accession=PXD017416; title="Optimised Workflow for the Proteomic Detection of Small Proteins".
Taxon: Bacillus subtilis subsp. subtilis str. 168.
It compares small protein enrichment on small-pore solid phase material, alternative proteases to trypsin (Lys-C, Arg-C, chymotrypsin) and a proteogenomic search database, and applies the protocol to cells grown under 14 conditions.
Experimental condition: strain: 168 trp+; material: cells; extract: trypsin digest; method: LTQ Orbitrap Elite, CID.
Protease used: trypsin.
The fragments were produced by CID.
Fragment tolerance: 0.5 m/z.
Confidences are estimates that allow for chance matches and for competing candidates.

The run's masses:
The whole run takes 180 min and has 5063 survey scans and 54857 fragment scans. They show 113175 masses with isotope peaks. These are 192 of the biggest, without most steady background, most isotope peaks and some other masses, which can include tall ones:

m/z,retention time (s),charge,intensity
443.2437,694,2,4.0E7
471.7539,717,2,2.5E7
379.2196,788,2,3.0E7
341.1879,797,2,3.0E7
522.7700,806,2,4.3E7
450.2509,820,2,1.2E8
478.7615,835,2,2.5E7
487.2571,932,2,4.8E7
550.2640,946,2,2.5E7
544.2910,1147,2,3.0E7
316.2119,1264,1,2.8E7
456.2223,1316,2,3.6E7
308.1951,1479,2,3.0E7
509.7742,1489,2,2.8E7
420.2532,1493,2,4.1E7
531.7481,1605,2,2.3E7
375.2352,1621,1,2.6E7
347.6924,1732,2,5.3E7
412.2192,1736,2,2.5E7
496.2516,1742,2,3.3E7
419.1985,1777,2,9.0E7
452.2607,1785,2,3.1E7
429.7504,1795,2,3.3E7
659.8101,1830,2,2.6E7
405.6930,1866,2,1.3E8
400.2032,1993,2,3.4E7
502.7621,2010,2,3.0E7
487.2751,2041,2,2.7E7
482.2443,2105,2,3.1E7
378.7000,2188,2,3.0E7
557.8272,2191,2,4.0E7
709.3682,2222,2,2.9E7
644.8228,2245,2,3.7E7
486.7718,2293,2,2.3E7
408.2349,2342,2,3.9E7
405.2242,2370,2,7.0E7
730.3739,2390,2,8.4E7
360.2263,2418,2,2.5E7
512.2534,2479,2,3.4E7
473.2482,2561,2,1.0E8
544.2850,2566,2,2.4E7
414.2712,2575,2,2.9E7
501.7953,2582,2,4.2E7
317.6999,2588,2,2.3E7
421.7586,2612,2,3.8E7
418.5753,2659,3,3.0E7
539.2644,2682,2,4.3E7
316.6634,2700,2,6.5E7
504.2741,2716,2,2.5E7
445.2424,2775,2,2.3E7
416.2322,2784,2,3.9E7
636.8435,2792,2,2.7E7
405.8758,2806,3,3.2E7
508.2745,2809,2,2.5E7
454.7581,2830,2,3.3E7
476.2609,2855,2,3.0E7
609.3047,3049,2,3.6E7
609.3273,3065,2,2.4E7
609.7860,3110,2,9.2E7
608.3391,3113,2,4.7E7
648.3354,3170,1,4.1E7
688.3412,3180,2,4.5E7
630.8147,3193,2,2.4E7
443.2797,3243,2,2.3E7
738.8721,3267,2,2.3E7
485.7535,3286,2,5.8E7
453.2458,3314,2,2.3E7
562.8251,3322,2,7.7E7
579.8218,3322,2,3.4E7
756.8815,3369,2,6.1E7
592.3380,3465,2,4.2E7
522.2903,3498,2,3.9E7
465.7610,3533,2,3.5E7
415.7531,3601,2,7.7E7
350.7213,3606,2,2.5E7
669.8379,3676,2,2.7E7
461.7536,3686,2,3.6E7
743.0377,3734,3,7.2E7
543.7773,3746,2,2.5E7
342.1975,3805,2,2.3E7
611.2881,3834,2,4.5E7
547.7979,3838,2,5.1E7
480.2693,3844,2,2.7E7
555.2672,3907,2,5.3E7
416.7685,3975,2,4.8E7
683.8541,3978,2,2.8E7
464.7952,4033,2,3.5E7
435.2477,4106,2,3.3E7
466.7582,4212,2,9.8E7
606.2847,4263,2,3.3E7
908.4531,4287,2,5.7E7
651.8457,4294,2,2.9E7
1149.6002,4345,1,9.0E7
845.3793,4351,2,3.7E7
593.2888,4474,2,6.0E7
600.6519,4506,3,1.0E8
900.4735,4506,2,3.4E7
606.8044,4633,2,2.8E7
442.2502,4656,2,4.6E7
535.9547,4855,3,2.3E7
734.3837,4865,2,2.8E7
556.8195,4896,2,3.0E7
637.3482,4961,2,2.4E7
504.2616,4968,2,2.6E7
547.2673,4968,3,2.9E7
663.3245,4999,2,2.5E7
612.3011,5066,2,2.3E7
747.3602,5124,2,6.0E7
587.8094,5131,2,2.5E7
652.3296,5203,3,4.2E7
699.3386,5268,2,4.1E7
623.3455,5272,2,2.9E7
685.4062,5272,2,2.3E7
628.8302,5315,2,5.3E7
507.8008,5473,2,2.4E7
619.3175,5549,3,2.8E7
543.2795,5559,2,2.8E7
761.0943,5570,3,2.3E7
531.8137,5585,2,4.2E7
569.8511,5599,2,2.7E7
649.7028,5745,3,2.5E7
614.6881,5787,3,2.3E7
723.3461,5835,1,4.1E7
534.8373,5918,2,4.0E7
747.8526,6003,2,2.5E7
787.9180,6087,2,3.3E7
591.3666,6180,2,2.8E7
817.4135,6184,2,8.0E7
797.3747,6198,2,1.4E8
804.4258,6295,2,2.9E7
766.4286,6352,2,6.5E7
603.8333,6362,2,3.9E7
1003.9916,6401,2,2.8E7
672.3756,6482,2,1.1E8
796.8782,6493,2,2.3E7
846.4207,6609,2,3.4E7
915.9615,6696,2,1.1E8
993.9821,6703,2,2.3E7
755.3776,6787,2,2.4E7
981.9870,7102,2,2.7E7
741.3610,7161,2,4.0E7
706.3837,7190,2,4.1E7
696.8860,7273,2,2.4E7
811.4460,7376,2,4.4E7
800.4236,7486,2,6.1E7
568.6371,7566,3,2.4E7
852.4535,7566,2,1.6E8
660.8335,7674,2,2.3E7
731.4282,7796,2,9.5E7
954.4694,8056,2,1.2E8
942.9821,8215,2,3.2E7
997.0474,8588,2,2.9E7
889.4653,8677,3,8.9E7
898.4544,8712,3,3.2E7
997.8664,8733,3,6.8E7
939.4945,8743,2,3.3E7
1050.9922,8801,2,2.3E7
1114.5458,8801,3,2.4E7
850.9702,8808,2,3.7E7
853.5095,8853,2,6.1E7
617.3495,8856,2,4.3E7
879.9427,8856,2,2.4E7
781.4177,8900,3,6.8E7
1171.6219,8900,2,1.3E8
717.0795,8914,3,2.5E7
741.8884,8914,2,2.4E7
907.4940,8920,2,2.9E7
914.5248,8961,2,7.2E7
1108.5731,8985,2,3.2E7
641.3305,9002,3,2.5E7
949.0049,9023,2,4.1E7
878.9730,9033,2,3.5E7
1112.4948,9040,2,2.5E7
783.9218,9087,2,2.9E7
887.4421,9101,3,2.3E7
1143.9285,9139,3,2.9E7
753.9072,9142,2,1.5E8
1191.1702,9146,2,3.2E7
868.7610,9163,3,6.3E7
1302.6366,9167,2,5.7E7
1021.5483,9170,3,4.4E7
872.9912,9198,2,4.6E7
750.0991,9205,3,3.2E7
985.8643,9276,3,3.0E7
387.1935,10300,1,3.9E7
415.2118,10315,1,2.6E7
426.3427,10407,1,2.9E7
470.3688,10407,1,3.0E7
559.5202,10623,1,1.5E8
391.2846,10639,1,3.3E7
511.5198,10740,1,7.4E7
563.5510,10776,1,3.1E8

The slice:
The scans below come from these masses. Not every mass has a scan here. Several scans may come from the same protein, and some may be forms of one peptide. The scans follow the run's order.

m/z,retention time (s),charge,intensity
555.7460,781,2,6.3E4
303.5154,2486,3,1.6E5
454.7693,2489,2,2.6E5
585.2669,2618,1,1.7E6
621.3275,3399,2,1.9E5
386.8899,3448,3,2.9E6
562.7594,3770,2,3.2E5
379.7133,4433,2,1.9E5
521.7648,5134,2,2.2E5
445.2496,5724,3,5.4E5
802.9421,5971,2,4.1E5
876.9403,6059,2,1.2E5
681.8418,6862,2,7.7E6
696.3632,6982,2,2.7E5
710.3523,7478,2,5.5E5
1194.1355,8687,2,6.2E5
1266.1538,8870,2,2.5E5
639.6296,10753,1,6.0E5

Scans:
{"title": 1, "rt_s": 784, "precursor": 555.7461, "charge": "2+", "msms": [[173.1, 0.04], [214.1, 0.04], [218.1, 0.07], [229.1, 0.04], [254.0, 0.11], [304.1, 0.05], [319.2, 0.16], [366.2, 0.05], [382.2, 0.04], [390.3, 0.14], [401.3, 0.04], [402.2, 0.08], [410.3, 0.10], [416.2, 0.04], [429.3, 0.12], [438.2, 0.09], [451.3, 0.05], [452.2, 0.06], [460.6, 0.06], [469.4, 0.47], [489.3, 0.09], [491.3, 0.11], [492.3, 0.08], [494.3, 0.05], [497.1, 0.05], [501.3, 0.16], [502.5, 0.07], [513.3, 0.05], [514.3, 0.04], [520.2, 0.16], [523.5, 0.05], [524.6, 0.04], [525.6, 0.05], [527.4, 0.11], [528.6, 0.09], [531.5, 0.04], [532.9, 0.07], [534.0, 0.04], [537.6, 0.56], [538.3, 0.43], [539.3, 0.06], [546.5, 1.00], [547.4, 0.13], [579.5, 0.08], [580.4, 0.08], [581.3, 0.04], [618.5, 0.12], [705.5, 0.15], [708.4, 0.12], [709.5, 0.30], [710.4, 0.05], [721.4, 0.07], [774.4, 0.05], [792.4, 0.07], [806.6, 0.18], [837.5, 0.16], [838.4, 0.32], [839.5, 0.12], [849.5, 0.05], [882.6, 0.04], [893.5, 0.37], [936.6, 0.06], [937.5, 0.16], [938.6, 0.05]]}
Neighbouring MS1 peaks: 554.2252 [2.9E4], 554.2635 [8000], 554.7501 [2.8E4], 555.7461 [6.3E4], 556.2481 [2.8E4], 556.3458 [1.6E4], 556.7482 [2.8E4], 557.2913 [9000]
Annotated peaks:
  546.5 precursor-H2O++
  893.5 y9
  806.6 y8
  319.2 y3
  705.5 y7
  390.3 y4
  618.5 y6
  527.4 y10++
  489.3 y5
  792.4 b8
  721.4 b7
  218.1 b2
  936.6 b10
  774.4 b8-H2O
  849.5 b9
Sequence: GC(cam)STSEVAGSR, probability 99%

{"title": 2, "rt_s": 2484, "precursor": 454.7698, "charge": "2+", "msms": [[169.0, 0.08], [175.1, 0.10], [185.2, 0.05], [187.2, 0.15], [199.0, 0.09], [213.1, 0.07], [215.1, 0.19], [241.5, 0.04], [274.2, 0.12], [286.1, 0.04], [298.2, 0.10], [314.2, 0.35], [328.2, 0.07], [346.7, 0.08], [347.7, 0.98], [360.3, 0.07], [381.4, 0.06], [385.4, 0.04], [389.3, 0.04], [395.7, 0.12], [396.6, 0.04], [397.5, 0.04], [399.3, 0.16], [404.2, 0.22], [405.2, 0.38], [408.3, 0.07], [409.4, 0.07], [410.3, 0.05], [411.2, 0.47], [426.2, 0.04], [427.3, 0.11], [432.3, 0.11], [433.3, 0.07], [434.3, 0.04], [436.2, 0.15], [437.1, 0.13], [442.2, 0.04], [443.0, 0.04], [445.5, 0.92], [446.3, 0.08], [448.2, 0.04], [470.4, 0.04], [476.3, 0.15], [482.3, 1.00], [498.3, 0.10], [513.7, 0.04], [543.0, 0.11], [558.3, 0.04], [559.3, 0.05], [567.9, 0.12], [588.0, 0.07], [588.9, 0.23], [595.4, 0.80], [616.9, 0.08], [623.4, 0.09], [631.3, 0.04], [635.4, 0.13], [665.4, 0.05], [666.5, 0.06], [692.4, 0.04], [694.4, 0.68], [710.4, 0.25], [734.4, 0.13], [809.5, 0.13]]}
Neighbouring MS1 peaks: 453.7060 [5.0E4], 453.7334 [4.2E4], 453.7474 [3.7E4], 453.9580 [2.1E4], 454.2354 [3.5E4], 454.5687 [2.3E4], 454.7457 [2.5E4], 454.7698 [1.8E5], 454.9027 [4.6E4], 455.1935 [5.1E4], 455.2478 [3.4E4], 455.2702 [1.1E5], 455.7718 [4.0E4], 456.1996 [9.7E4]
Annotated peaks:
  482.3 y4
  347.7 y6++
  445.5 precursor-H2O++
  595.4 y5
  694.4 y6
  411.2 y3
  405.2 y7++
  314.2 b3
  215.1 b2
  399.3 a4
  187.2 a2
  635.4 b6
  809.5 y7
  734.4 b7
  274.2 y2
  427.3 b4
  298.2 y5++
  175.1 y1
  498.3 b5
  286.1 a3
Sequence: VDVLAHVR, probability 99%

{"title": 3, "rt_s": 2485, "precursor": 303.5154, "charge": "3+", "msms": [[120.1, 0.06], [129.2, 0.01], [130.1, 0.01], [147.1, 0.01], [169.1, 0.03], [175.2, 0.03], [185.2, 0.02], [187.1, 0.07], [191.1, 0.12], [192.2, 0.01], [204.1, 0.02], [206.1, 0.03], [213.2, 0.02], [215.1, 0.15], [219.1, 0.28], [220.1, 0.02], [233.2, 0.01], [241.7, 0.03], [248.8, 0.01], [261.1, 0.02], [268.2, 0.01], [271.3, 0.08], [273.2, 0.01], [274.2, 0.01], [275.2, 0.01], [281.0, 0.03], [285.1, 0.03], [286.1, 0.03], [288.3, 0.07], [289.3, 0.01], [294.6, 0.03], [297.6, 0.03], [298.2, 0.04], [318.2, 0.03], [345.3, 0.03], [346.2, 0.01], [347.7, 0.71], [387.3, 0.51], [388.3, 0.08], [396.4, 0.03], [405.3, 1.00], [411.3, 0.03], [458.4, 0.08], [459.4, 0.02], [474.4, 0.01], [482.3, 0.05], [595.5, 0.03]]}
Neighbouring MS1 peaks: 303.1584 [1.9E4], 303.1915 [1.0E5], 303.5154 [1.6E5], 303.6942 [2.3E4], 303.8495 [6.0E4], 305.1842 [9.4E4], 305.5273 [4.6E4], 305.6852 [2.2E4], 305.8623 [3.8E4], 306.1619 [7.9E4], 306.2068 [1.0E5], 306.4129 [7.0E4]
Same neutral mass as scan 2, in a different charge state and at about the same time. Recurring here: scan 2's b2, y1, y3, y4, y5, y5++, y6++ and y7++.
Annotated peaks:
  405.3 y7++
  347.7 y6++
  215.1 b2
  187.1 a2
  482.3 y4
  298.2 y5++
  175.2 y1
  411.3 y3
  318.2 b6++
  595.5 y5
  241.7 y4++
Sequence: VDVLAHVR, probability 99%

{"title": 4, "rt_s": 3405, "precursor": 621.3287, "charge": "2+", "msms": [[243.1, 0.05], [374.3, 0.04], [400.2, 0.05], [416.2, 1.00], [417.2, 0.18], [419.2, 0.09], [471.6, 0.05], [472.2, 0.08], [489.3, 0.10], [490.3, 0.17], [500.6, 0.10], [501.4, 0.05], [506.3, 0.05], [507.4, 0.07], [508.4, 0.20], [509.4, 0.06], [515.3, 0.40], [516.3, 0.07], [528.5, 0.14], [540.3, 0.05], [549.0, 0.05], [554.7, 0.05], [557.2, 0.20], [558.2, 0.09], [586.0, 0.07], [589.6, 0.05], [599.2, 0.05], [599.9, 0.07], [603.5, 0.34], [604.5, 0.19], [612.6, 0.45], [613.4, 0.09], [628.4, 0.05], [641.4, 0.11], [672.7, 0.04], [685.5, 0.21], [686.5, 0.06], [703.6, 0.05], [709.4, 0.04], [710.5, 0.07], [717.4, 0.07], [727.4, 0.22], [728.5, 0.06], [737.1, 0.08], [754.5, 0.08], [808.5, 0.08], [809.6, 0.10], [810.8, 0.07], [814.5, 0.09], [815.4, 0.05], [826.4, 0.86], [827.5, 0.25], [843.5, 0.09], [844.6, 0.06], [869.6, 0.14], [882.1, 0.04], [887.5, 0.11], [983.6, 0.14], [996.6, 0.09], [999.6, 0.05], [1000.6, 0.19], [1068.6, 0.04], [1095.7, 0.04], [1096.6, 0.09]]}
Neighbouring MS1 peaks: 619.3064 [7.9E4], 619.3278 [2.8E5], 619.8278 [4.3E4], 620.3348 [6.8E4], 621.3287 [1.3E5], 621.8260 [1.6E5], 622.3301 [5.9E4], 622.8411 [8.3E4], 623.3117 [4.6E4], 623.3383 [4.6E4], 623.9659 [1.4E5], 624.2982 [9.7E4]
Annotated peaks:
  416.2 y4
  826.4 b8
  612.6 precursor-H2O++
  515.3 y5
  827.5 b8 13C
  727.4 b7
  685.5 y7
  557.2 b5
  417.2 y4 13C
  528.5 y10++
  558.2 b5 13C
  814.5 y8
  808.5 b8-H2O
  516.3 y5 13C
  728.5 b7 13C
  686.5 y7 13C
  400.2 a4
  540.3 b5-NH3
  815.4 y8 13C
  628.4 y6
  709.4 b7-H2O
Sequence: GELQEGIVPGSR, probability 99%

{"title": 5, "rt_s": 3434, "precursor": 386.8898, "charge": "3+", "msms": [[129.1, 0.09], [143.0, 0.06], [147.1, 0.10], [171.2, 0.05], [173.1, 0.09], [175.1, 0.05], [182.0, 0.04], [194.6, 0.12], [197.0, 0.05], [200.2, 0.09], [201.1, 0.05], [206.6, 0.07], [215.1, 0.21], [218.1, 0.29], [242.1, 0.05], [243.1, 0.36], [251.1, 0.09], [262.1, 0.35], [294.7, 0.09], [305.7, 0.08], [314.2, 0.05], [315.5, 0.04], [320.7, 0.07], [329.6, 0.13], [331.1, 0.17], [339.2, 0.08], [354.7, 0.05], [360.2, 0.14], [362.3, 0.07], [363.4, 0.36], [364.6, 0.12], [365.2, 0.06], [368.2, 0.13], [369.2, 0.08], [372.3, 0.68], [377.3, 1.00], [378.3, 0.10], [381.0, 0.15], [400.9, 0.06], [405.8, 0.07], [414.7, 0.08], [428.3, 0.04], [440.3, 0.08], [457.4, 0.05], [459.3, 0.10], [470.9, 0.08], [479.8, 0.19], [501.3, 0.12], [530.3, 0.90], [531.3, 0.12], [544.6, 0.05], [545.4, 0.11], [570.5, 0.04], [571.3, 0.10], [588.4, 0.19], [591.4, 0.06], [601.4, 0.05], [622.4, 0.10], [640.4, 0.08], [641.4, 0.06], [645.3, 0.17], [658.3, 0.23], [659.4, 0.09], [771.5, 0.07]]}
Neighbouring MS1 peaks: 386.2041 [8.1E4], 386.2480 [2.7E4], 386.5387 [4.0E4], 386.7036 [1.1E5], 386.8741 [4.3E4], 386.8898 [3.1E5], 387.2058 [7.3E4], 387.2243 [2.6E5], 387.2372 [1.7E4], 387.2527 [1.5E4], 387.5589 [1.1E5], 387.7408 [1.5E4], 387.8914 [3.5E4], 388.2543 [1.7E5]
Annotated peaks:
  377.3 b7-H2O++
  658.3 b6
  588.4 y6
  645.3 y7
  381.0 precursor-H2O+++
  329.6 b6++
  194.6 y4++
  501.3 y5
  571.3 b5
  147.1 y1
  294.7 y6++
  659.4 b6 13C
  251.1 y5++
  320.7 b6-H2O++
  771.5 b7
  143.0 a1
  171.2 b1
Sequence: (cam)-IVMLGSLPSGK, probability 70%; alternatively IVM(cam)LGSLPSGK, probability 10%
The doubt is over which residue is modified.

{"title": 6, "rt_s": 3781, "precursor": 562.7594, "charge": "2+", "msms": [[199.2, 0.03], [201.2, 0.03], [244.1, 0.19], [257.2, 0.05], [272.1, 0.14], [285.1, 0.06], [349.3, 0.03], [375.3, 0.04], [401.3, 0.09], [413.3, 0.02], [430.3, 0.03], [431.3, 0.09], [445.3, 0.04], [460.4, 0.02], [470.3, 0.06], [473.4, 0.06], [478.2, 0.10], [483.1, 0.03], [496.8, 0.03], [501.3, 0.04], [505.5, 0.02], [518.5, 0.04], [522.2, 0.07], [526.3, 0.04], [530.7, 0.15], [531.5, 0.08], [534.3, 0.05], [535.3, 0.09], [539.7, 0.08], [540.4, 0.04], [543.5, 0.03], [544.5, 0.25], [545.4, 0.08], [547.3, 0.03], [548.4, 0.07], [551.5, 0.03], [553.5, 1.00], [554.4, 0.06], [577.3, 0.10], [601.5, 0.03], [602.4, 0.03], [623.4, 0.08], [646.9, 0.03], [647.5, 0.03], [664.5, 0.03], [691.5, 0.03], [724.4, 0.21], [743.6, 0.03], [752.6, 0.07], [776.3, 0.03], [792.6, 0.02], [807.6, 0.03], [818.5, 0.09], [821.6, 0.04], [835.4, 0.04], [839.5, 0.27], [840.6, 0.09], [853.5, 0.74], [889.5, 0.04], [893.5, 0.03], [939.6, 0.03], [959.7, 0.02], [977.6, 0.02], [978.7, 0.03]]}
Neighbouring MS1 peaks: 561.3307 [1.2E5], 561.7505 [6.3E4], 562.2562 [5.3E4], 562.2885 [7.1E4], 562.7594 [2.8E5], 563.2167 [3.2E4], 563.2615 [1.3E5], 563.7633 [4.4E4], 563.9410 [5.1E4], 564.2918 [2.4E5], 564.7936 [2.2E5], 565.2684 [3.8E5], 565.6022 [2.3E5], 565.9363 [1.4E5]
Annotated peaks:
  553.5 precursor-H2O++
  853.5 y7
  724.4 y6
  244.1 a2
  272.1 b2
  478.2 y4
  577.3 y5
  401.3 b3
  548.4 b4
  835.4 y7-H2O
  647.5 b5
  776.3 b6
  349.3 y3
  978.7 b8
  460.4 y4-H2O
Sequence: (cam)-DVEFVEDSK, probability 55%; alternatively D(cam)VEFVEDSK, probability 10%
The doubt is over which residue is modified.

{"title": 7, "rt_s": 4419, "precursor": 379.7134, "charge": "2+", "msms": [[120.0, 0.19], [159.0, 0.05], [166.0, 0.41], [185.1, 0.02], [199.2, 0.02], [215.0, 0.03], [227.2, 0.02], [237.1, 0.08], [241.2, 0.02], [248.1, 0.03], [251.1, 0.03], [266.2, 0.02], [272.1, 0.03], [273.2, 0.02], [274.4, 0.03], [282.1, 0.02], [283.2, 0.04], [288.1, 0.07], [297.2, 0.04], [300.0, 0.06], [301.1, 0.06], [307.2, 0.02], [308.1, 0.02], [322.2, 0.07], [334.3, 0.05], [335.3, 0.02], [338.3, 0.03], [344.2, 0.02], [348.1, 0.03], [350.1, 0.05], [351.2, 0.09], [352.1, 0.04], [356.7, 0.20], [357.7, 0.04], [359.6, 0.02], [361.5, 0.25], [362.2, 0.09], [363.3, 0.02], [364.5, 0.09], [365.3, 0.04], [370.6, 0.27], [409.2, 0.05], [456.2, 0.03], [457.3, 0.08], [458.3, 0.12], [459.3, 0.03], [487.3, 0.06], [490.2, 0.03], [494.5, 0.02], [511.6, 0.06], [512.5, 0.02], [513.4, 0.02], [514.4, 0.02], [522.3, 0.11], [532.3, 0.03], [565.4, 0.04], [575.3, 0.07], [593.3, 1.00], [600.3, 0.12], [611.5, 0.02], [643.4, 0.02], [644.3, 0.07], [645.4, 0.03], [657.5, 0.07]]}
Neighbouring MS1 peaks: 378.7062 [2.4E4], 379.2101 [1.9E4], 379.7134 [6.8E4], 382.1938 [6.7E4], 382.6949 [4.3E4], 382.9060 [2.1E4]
Annotated peaks:
  593.3 b6
  166.0 y1
  370.6 precursor-H2O++
  120.0 Imm-F
  600.3 y5
  522.3 b5
  237.1 y2
  657.5 y6
  575.3 b6-H2O
  487.3 y4
  409.2 b4
  159.0 b2
  350.1 y3
  565.4 a6
  272.1 b3
Sequence: TGIHLAF, probability 99%

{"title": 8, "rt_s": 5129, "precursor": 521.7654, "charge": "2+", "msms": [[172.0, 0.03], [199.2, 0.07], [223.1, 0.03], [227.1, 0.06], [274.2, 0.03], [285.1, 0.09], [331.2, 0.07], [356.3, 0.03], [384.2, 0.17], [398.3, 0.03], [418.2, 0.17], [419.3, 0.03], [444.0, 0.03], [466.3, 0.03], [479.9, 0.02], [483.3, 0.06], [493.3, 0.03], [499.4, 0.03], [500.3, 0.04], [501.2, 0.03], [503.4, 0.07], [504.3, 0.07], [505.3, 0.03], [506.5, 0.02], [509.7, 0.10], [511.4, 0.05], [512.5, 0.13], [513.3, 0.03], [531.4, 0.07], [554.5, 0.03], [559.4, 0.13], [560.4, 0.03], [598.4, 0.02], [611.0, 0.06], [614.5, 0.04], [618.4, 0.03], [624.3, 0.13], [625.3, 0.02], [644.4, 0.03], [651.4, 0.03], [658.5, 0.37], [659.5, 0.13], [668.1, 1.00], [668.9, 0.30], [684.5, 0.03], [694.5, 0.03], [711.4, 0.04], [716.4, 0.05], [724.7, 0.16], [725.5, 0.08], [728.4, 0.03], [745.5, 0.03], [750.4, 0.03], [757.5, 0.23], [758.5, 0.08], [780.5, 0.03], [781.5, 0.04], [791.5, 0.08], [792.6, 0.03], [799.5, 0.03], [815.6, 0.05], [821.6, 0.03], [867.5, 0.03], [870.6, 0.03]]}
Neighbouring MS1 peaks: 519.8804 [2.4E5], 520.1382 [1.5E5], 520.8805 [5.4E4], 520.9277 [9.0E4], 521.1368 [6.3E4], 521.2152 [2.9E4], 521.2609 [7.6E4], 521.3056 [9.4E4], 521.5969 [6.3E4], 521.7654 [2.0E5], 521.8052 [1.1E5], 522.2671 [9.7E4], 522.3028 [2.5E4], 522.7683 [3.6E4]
Annotated peaks:
  757.5 y7
  559.4 a5
  758.5 y7 13C
  781.5 b7
Sequence: REIMGHGSR, probability 60%

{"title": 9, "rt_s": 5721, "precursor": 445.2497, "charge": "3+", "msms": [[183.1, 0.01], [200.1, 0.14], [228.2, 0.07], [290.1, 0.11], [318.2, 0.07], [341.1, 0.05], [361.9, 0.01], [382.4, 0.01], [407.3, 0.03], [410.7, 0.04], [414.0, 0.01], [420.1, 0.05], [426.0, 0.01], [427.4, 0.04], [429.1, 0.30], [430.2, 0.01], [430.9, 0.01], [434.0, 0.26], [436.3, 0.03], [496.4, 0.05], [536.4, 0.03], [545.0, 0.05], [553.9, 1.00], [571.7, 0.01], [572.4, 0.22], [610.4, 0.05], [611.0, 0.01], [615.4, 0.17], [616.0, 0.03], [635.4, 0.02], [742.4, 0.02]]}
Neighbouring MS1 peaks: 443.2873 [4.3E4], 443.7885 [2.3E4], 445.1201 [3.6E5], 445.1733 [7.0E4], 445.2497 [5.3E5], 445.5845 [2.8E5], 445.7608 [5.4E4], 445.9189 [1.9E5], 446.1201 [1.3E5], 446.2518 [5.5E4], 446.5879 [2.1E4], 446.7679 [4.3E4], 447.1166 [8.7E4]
Annotated peaks:
  553.9 y9++
  200.1 a2
  318.2 y5++
  228.2 b2
  610.4 y10++
  496.4 y8++
  545.0 y9-H2O++
  536.4 y4
  407.3 y3
  635.4 y5
Sequence: NIDLDKVEFLK, probability 99%

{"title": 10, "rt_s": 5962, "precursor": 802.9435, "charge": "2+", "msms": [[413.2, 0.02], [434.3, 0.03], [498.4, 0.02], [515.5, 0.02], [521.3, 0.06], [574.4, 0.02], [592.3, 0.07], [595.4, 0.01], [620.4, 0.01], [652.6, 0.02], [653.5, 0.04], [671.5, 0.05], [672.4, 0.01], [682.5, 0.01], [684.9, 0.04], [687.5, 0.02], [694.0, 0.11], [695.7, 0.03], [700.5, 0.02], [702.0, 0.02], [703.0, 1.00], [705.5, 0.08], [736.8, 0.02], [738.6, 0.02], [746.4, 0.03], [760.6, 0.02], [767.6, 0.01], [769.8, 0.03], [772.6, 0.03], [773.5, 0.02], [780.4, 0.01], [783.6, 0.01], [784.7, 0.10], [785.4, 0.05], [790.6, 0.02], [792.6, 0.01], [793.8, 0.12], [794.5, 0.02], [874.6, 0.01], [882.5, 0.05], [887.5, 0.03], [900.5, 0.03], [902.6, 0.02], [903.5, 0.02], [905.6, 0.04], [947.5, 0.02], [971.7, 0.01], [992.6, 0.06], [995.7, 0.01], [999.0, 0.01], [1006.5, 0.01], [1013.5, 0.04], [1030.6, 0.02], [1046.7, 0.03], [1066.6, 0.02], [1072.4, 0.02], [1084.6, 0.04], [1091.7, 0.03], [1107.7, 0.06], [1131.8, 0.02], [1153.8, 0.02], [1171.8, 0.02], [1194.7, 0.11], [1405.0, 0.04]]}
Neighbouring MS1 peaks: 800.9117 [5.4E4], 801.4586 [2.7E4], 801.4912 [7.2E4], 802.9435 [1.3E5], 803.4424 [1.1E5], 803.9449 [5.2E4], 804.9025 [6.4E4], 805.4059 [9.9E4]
Annotated peaks:
  703.0 y14++
  793.8 precursor-H2O++
  694.0 y14-H2O++
  1194.7 y12
  705.5 y7
  592.3 y6
  521.3 y5
  992.6 y10
  1107.7 y11
  882.5 b9-H2O
  905.6 y9
  1013.5 b10
  1084.6 b11
  1405.0 y14
  746.4 y15++
  434.3 y4
  900.5 b9
  887.5 y9-H2O
  498.4 b5
  1066.6 b11-H2O
Sequence: LSPLSDSTVLASSLSK, probability 99%

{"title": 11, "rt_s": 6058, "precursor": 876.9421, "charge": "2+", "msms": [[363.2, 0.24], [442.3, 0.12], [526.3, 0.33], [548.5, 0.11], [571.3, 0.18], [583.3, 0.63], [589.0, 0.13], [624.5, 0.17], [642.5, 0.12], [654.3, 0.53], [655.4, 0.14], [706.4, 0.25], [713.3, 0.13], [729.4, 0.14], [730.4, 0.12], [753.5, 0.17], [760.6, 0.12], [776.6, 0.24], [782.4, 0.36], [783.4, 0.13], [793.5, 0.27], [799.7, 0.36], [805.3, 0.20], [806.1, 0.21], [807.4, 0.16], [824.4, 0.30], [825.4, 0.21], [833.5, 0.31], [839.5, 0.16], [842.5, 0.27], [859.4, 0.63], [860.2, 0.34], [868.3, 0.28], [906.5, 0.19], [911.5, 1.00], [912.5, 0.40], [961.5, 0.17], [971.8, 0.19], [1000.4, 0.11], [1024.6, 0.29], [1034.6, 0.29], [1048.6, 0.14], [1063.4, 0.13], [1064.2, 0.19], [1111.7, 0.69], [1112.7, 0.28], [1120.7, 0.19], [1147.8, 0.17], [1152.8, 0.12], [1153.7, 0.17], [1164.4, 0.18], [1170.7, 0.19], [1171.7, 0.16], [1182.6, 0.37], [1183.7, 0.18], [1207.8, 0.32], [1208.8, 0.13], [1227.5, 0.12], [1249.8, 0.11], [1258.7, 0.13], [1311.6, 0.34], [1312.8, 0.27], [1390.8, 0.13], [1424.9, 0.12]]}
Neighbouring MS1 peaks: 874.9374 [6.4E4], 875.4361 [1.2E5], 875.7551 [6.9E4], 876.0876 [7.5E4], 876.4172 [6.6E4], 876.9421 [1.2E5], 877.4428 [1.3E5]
Annotated peaks:
  911.5 y8
  1111.7 y10
  583.3 y5
  654.3 y6
  912.5 y8 13C
  1182.6 y11
  782.4 y7
  1311.6 y12
  526.3 y4
  824.4 b8-H2O
  1024.6 y9
  1112.7 y10 13C
  1312.8 y12 13C
  842.5 b8
  363.2 y3
  825.4 b8-H2O 13C
  1170.7 b11
  571.3 b5
  1183.7 y11 13C
  1153.7 b11-NH3
  1171.7 b11 13C
  729.4 b7
  655.4 y6 13C
  1390.8 b13
  783.4 y7 13C
  1227.5 b12
  442.3 b4
  642.5 b6
Sequence: TNLLEASIEQAGYTSR, probability 99%

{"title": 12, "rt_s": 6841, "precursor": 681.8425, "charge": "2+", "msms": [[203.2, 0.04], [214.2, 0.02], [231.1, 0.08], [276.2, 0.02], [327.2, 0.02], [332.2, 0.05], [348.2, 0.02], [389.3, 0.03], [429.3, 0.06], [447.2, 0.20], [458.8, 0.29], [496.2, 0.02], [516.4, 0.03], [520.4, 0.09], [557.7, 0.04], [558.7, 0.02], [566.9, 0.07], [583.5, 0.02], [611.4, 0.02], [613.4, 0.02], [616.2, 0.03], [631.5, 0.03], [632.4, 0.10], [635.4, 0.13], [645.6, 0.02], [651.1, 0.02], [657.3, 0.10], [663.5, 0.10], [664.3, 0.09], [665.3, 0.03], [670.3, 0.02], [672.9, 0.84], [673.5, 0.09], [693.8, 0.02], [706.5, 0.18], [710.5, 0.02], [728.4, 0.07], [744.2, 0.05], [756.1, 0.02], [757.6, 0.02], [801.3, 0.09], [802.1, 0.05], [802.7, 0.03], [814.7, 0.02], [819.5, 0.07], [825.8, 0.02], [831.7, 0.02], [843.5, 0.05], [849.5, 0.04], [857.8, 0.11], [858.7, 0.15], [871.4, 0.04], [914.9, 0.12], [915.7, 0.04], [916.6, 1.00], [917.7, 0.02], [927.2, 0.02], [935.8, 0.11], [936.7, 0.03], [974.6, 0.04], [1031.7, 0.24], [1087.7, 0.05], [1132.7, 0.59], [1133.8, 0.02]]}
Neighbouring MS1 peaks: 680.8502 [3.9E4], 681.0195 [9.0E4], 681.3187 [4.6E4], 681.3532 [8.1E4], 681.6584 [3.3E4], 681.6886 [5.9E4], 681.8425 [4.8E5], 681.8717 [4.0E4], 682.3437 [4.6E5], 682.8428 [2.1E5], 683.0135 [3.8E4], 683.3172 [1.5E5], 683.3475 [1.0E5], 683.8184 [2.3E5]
Annotated peaks:
  916.6 y8
  672.9 precursor-H2O++
  1132.7 y10
  458.8 y8++
  1031.7 y9
  447.2 b4
  706.5 y6
  635.4 y5
  657.3 b6
  632.4 y11++
  520.4 y4
  231.1 b2
  728.4 b7
  819.5 y7
  566.9 y10++
  429.3 b4-H2O
  843.5 b8
  1087.7 b10
  332.2 b3
  203.2 a2
  974.6 b9
  389.3 y3
  917.7 y8 13C
  1133.8 y10 13C
  214.2 b2-NH3
  276.2 y2
Sequence: VMTDPIADMLTR, probability 99%

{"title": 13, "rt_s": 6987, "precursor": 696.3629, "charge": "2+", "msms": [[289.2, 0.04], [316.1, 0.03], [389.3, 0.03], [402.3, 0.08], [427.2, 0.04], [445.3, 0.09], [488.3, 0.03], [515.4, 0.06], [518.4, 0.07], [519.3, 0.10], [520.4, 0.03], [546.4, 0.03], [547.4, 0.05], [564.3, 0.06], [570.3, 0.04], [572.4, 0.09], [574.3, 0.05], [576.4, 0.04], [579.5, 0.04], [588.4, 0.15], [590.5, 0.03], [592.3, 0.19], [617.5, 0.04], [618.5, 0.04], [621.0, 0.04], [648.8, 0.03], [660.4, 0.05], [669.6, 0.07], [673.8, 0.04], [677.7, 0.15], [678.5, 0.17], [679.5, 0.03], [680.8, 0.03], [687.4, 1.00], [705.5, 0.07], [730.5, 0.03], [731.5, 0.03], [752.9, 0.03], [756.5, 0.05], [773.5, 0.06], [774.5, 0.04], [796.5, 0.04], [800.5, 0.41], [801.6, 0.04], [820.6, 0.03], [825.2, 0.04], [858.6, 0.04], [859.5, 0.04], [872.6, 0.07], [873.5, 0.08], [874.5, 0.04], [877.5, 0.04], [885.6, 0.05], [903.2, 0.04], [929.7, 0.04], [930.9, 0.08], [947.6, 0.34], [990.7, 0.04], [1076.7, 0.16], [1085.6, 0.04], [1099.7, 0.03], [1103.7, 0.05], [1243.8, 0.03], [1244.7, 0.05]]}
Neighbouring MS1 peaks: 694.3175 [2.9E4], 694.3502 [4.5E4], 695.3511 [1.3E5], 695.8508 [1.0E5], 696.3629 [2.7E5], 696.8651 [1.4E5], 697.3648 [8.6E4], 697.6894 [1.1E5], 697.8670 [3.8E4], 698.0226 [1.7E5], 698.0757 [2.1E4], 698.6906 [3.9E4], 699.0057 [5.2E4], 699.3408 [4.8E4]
Annotated peaks:
  800.5 y7
  947.6 y8
  592.3 b5
  1076.7 y9
  588.4 y10++
  572.4 y5
  445.3 b4
  402.3 y3
  705.5 b6
  515.4 y4
  564.3 a5
  1103.7 b10
  574.3 b5-H2O
  877.5 b8
  427.2 b4-H2O
  859.5 b8-H2O
  801.6 y7 13C
  990.7 b9
  1085.6 b10-H2O
  289.2 y2
  820.6 b7
Sequence: TDVEFLN(deam)GLLNR, probability 99%

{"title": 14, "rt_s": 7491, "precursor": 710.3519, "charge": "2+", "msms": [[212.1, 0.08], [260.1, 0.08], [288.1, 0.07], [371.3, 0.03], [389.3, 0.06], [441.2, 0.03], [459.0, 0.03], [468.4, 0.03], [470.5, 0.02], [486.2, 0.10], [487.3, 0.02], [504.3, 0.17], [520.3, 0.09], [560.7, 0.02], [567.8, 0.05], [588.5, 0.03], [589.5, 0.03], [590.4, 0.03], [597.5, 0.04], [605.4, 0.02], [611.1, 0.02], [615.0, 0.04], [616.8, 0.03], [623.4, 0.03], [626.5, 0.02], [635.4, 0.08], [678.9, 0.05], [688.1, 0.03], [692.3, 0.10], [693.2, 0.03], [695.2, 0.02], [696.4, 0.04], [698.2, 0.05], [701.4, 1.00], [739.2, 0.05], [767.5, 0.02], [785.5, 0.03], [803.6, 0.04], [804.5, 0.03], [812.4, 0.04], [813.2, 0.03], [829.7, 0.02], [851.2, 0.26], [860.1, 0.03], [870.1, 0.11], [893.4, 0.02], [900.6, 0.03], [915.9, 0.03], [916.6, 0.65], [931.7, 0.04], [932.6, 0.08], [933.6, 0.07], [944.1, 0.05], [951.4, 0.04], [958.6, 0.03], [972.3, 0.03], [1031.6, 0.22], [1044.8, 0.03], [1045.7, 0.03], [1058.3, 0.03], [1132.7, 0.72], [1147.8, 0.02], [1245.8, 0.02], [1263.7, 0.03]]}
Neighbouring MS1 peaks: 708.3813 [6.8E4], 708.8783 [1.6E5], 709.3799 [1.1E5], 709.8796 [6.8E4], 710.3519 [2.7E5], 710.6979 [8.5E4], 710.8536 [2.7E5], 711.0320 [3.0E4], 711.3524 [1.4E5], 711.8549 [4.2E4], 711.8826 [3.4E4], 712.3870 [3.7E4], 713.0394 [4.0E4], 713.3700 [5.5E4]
Relative to scan 12, the neutral mass is about 57.02 Da heavier. Shared peaks include that scan's y4, y5, y8 and y10. Shifted by that mass: that scan's b2 to 288.1, b4 to 504.3, b7 to 785.5.
Annotated peaks:
  701.4 precursor-H2O++
  1132.7 y10
  916.6 y8
  1031.6 y9 or b9
  504.3 b4
  486.2 b4-H2O
  520.3 y4
  260.1 a2
  635.4 y5
  288.1 b2
  696.4 b6-H2O
  785.5 b7
  1263.7 y11
  487.3 b4-H2O 13C
  767.5 b7-H2O
Sequence: (cam)-VMTDPIADMLTR, probability 80%

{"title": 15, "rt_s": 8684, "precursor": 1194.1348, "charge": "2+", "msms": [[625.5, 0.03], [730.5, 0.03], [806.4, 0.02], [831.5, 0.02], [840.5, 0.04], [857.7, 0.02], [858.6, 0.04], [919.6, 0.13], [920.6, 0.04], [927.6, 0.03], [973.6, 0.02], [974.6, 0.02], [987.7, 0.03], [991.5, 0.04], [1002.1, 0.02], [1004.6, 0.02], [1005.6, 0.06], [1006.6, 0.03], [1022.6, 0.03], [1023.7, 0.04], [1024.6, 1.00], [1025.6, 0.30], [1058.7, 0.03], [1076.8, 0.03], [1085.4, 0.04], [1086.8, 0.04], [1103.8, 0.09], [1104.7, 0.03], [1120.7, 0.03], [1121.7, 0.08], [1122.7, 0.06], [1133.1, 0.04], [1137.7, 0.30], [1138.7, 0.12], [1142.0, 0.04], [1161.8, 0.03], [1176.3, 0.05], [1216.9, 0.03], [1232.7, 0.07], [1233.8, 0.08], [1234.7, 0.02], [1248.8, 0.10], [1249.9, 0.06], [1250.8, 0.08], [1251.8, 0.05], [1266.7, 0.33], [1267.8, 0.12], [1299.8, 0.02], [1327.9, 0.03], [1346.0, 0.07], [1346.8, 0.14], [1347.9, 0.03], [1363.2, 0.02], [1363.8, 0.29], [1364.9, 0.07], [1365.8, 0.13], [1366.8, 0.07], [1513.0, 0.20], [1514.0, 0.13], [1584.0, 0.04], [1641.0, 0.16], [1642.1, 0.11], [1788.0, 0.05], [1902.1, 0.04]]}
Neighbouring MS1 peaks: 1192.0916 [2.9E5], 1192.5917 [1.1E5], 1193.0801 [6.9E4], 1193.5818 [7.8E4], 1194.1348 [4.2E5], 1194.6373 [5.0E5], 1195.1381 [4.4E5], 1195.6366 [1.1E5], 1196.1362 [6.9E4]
Annotated peaks: nothing assigned
Sequence: no reliable match

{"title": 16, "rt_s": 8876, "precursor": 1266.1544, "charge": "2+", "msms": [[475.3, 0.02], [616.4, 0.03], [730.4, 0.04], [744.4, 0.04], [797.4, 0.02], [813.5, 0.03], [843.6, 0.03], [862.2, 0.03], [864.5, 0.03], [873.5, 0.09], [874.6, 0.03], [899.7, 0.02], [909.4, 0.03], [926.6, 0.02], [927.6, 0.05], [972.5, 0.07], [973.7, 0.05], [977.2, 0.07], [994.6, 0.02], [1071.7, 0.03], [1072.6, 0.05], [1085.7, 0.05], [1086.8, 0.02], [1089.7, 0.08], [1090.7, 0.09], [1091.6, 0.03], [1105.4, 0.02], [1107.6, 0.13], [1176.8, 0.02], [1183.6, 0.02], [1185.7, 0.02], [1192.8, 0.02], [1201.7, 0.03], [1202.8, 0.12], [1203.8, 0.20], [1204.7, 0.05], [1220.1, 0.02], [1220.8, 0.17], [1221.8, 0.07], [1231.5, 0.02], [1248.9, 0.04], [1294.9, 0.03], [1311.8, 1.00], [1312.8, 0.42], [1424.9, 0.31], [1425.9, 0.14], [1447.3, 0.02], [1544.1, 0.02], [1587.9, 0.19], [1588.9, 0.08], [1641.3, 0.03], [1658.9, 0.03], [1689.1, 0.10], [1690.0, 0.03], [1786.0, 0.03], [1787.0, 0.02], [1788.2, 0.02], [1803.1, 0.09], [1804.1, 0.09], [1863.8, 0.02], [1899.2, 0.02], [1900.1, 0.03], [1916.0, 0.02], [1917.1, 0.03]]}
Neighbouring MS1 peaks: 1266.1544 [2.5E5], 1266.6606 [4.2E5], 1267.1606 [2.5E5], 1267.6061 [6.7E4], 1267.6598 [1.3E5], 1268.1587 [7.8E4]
Annotated peaks:
  1311.8 y11
  1312.8 y11 13C
  1424.9 y12
  1203.8 b10-NH3
  1587.9 y13
  1220.8 b10
  1425.9 y12 13C
  1107.6 b9
  1202.8 b10-H2O
  1689.1 y14
  1090.7 b9-NH3
  873.5 y7
  1803.1 y15
  1804.1 y15 13C
  1089.7 b9-H2O
  1588.9 y13 13C
  972.5 y8
  1221.8 b10 13C
  973.7 y8 13C
  927.6 b8-NH3
  1085.7 y9
  1204.7 b10-NH3 13C
  744.4 y6
  1294.9 y11-NH3
  616.4 b5
  1091.6 b9-NH3 13C
  1690.0 y14 13C
  1917.1 b16
  874.6 y7 13C
  843.6 b7
  1658.9 b14
  1786.0 y15-NH3
  926.6 b8-H2O
  1787.0 y15-NH3 13C
  1086.8 y9 13C
Sequence: LPEEFLNTYLPELVEENVQVR, probability 99%

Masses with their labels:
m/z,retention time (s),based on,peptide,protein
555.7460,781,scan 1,GC(cam)STSEVAGSR,ywlG
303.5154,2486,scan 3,VDVLAHVR,mleN
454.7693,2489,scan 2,VDVLAHVR,mleN
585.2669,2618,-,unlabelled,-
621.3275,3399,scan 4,GELQEGIVPGSR,recJ
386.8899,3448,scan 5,(cam)-IVMLGSLPSGK (uncertain),"yesZ, if the peptide is right"
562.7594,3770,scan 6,(cam)-DVEFVEDSK (uncertain),"rpsH, if the peptide is right"
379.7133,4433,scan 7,TGIHLAF,ywlG
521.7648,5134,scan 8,REIMGHGSR (uncertain),"yesZ, if the peptide is right"
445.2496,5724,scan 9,NIDLDKVEFLK,mleN
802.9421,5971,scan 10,LSPLSDSTVLASSLSK,mleN
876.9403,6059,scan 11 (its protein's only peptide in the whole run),TNLLEASIEQAGYTSR,ythP (rests on one peptide)
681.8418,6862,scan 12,VMTDPIADMLTR,rpsH
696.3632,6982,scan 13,TDVEFLN(deam)GLLNR,mleN
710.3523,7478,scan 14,(cam)-VMTDPIADMLTR (uncertain),"rpsH, if the peptide is right"
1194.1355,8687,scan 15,unlabelled,-
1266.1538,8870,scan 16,LPEEFLNTYLPELVEENVQVR,uppS
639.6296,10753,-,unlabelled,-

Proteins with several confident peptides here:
- Scans 1 and 7: 2 peptides of UPF0340 protein YwlG (ywlG, P39157). These scans cover residues 30-40 and 64-70 of its 180 residues.
- Scans 2, 3, 9, 10 and 13: 4 peptides of Malate-2H(+)/Na(+)-lactate antiporter (mleN, P54571). These scans cover residues 166-189, 217-227 and 295-306 of its 468 residues.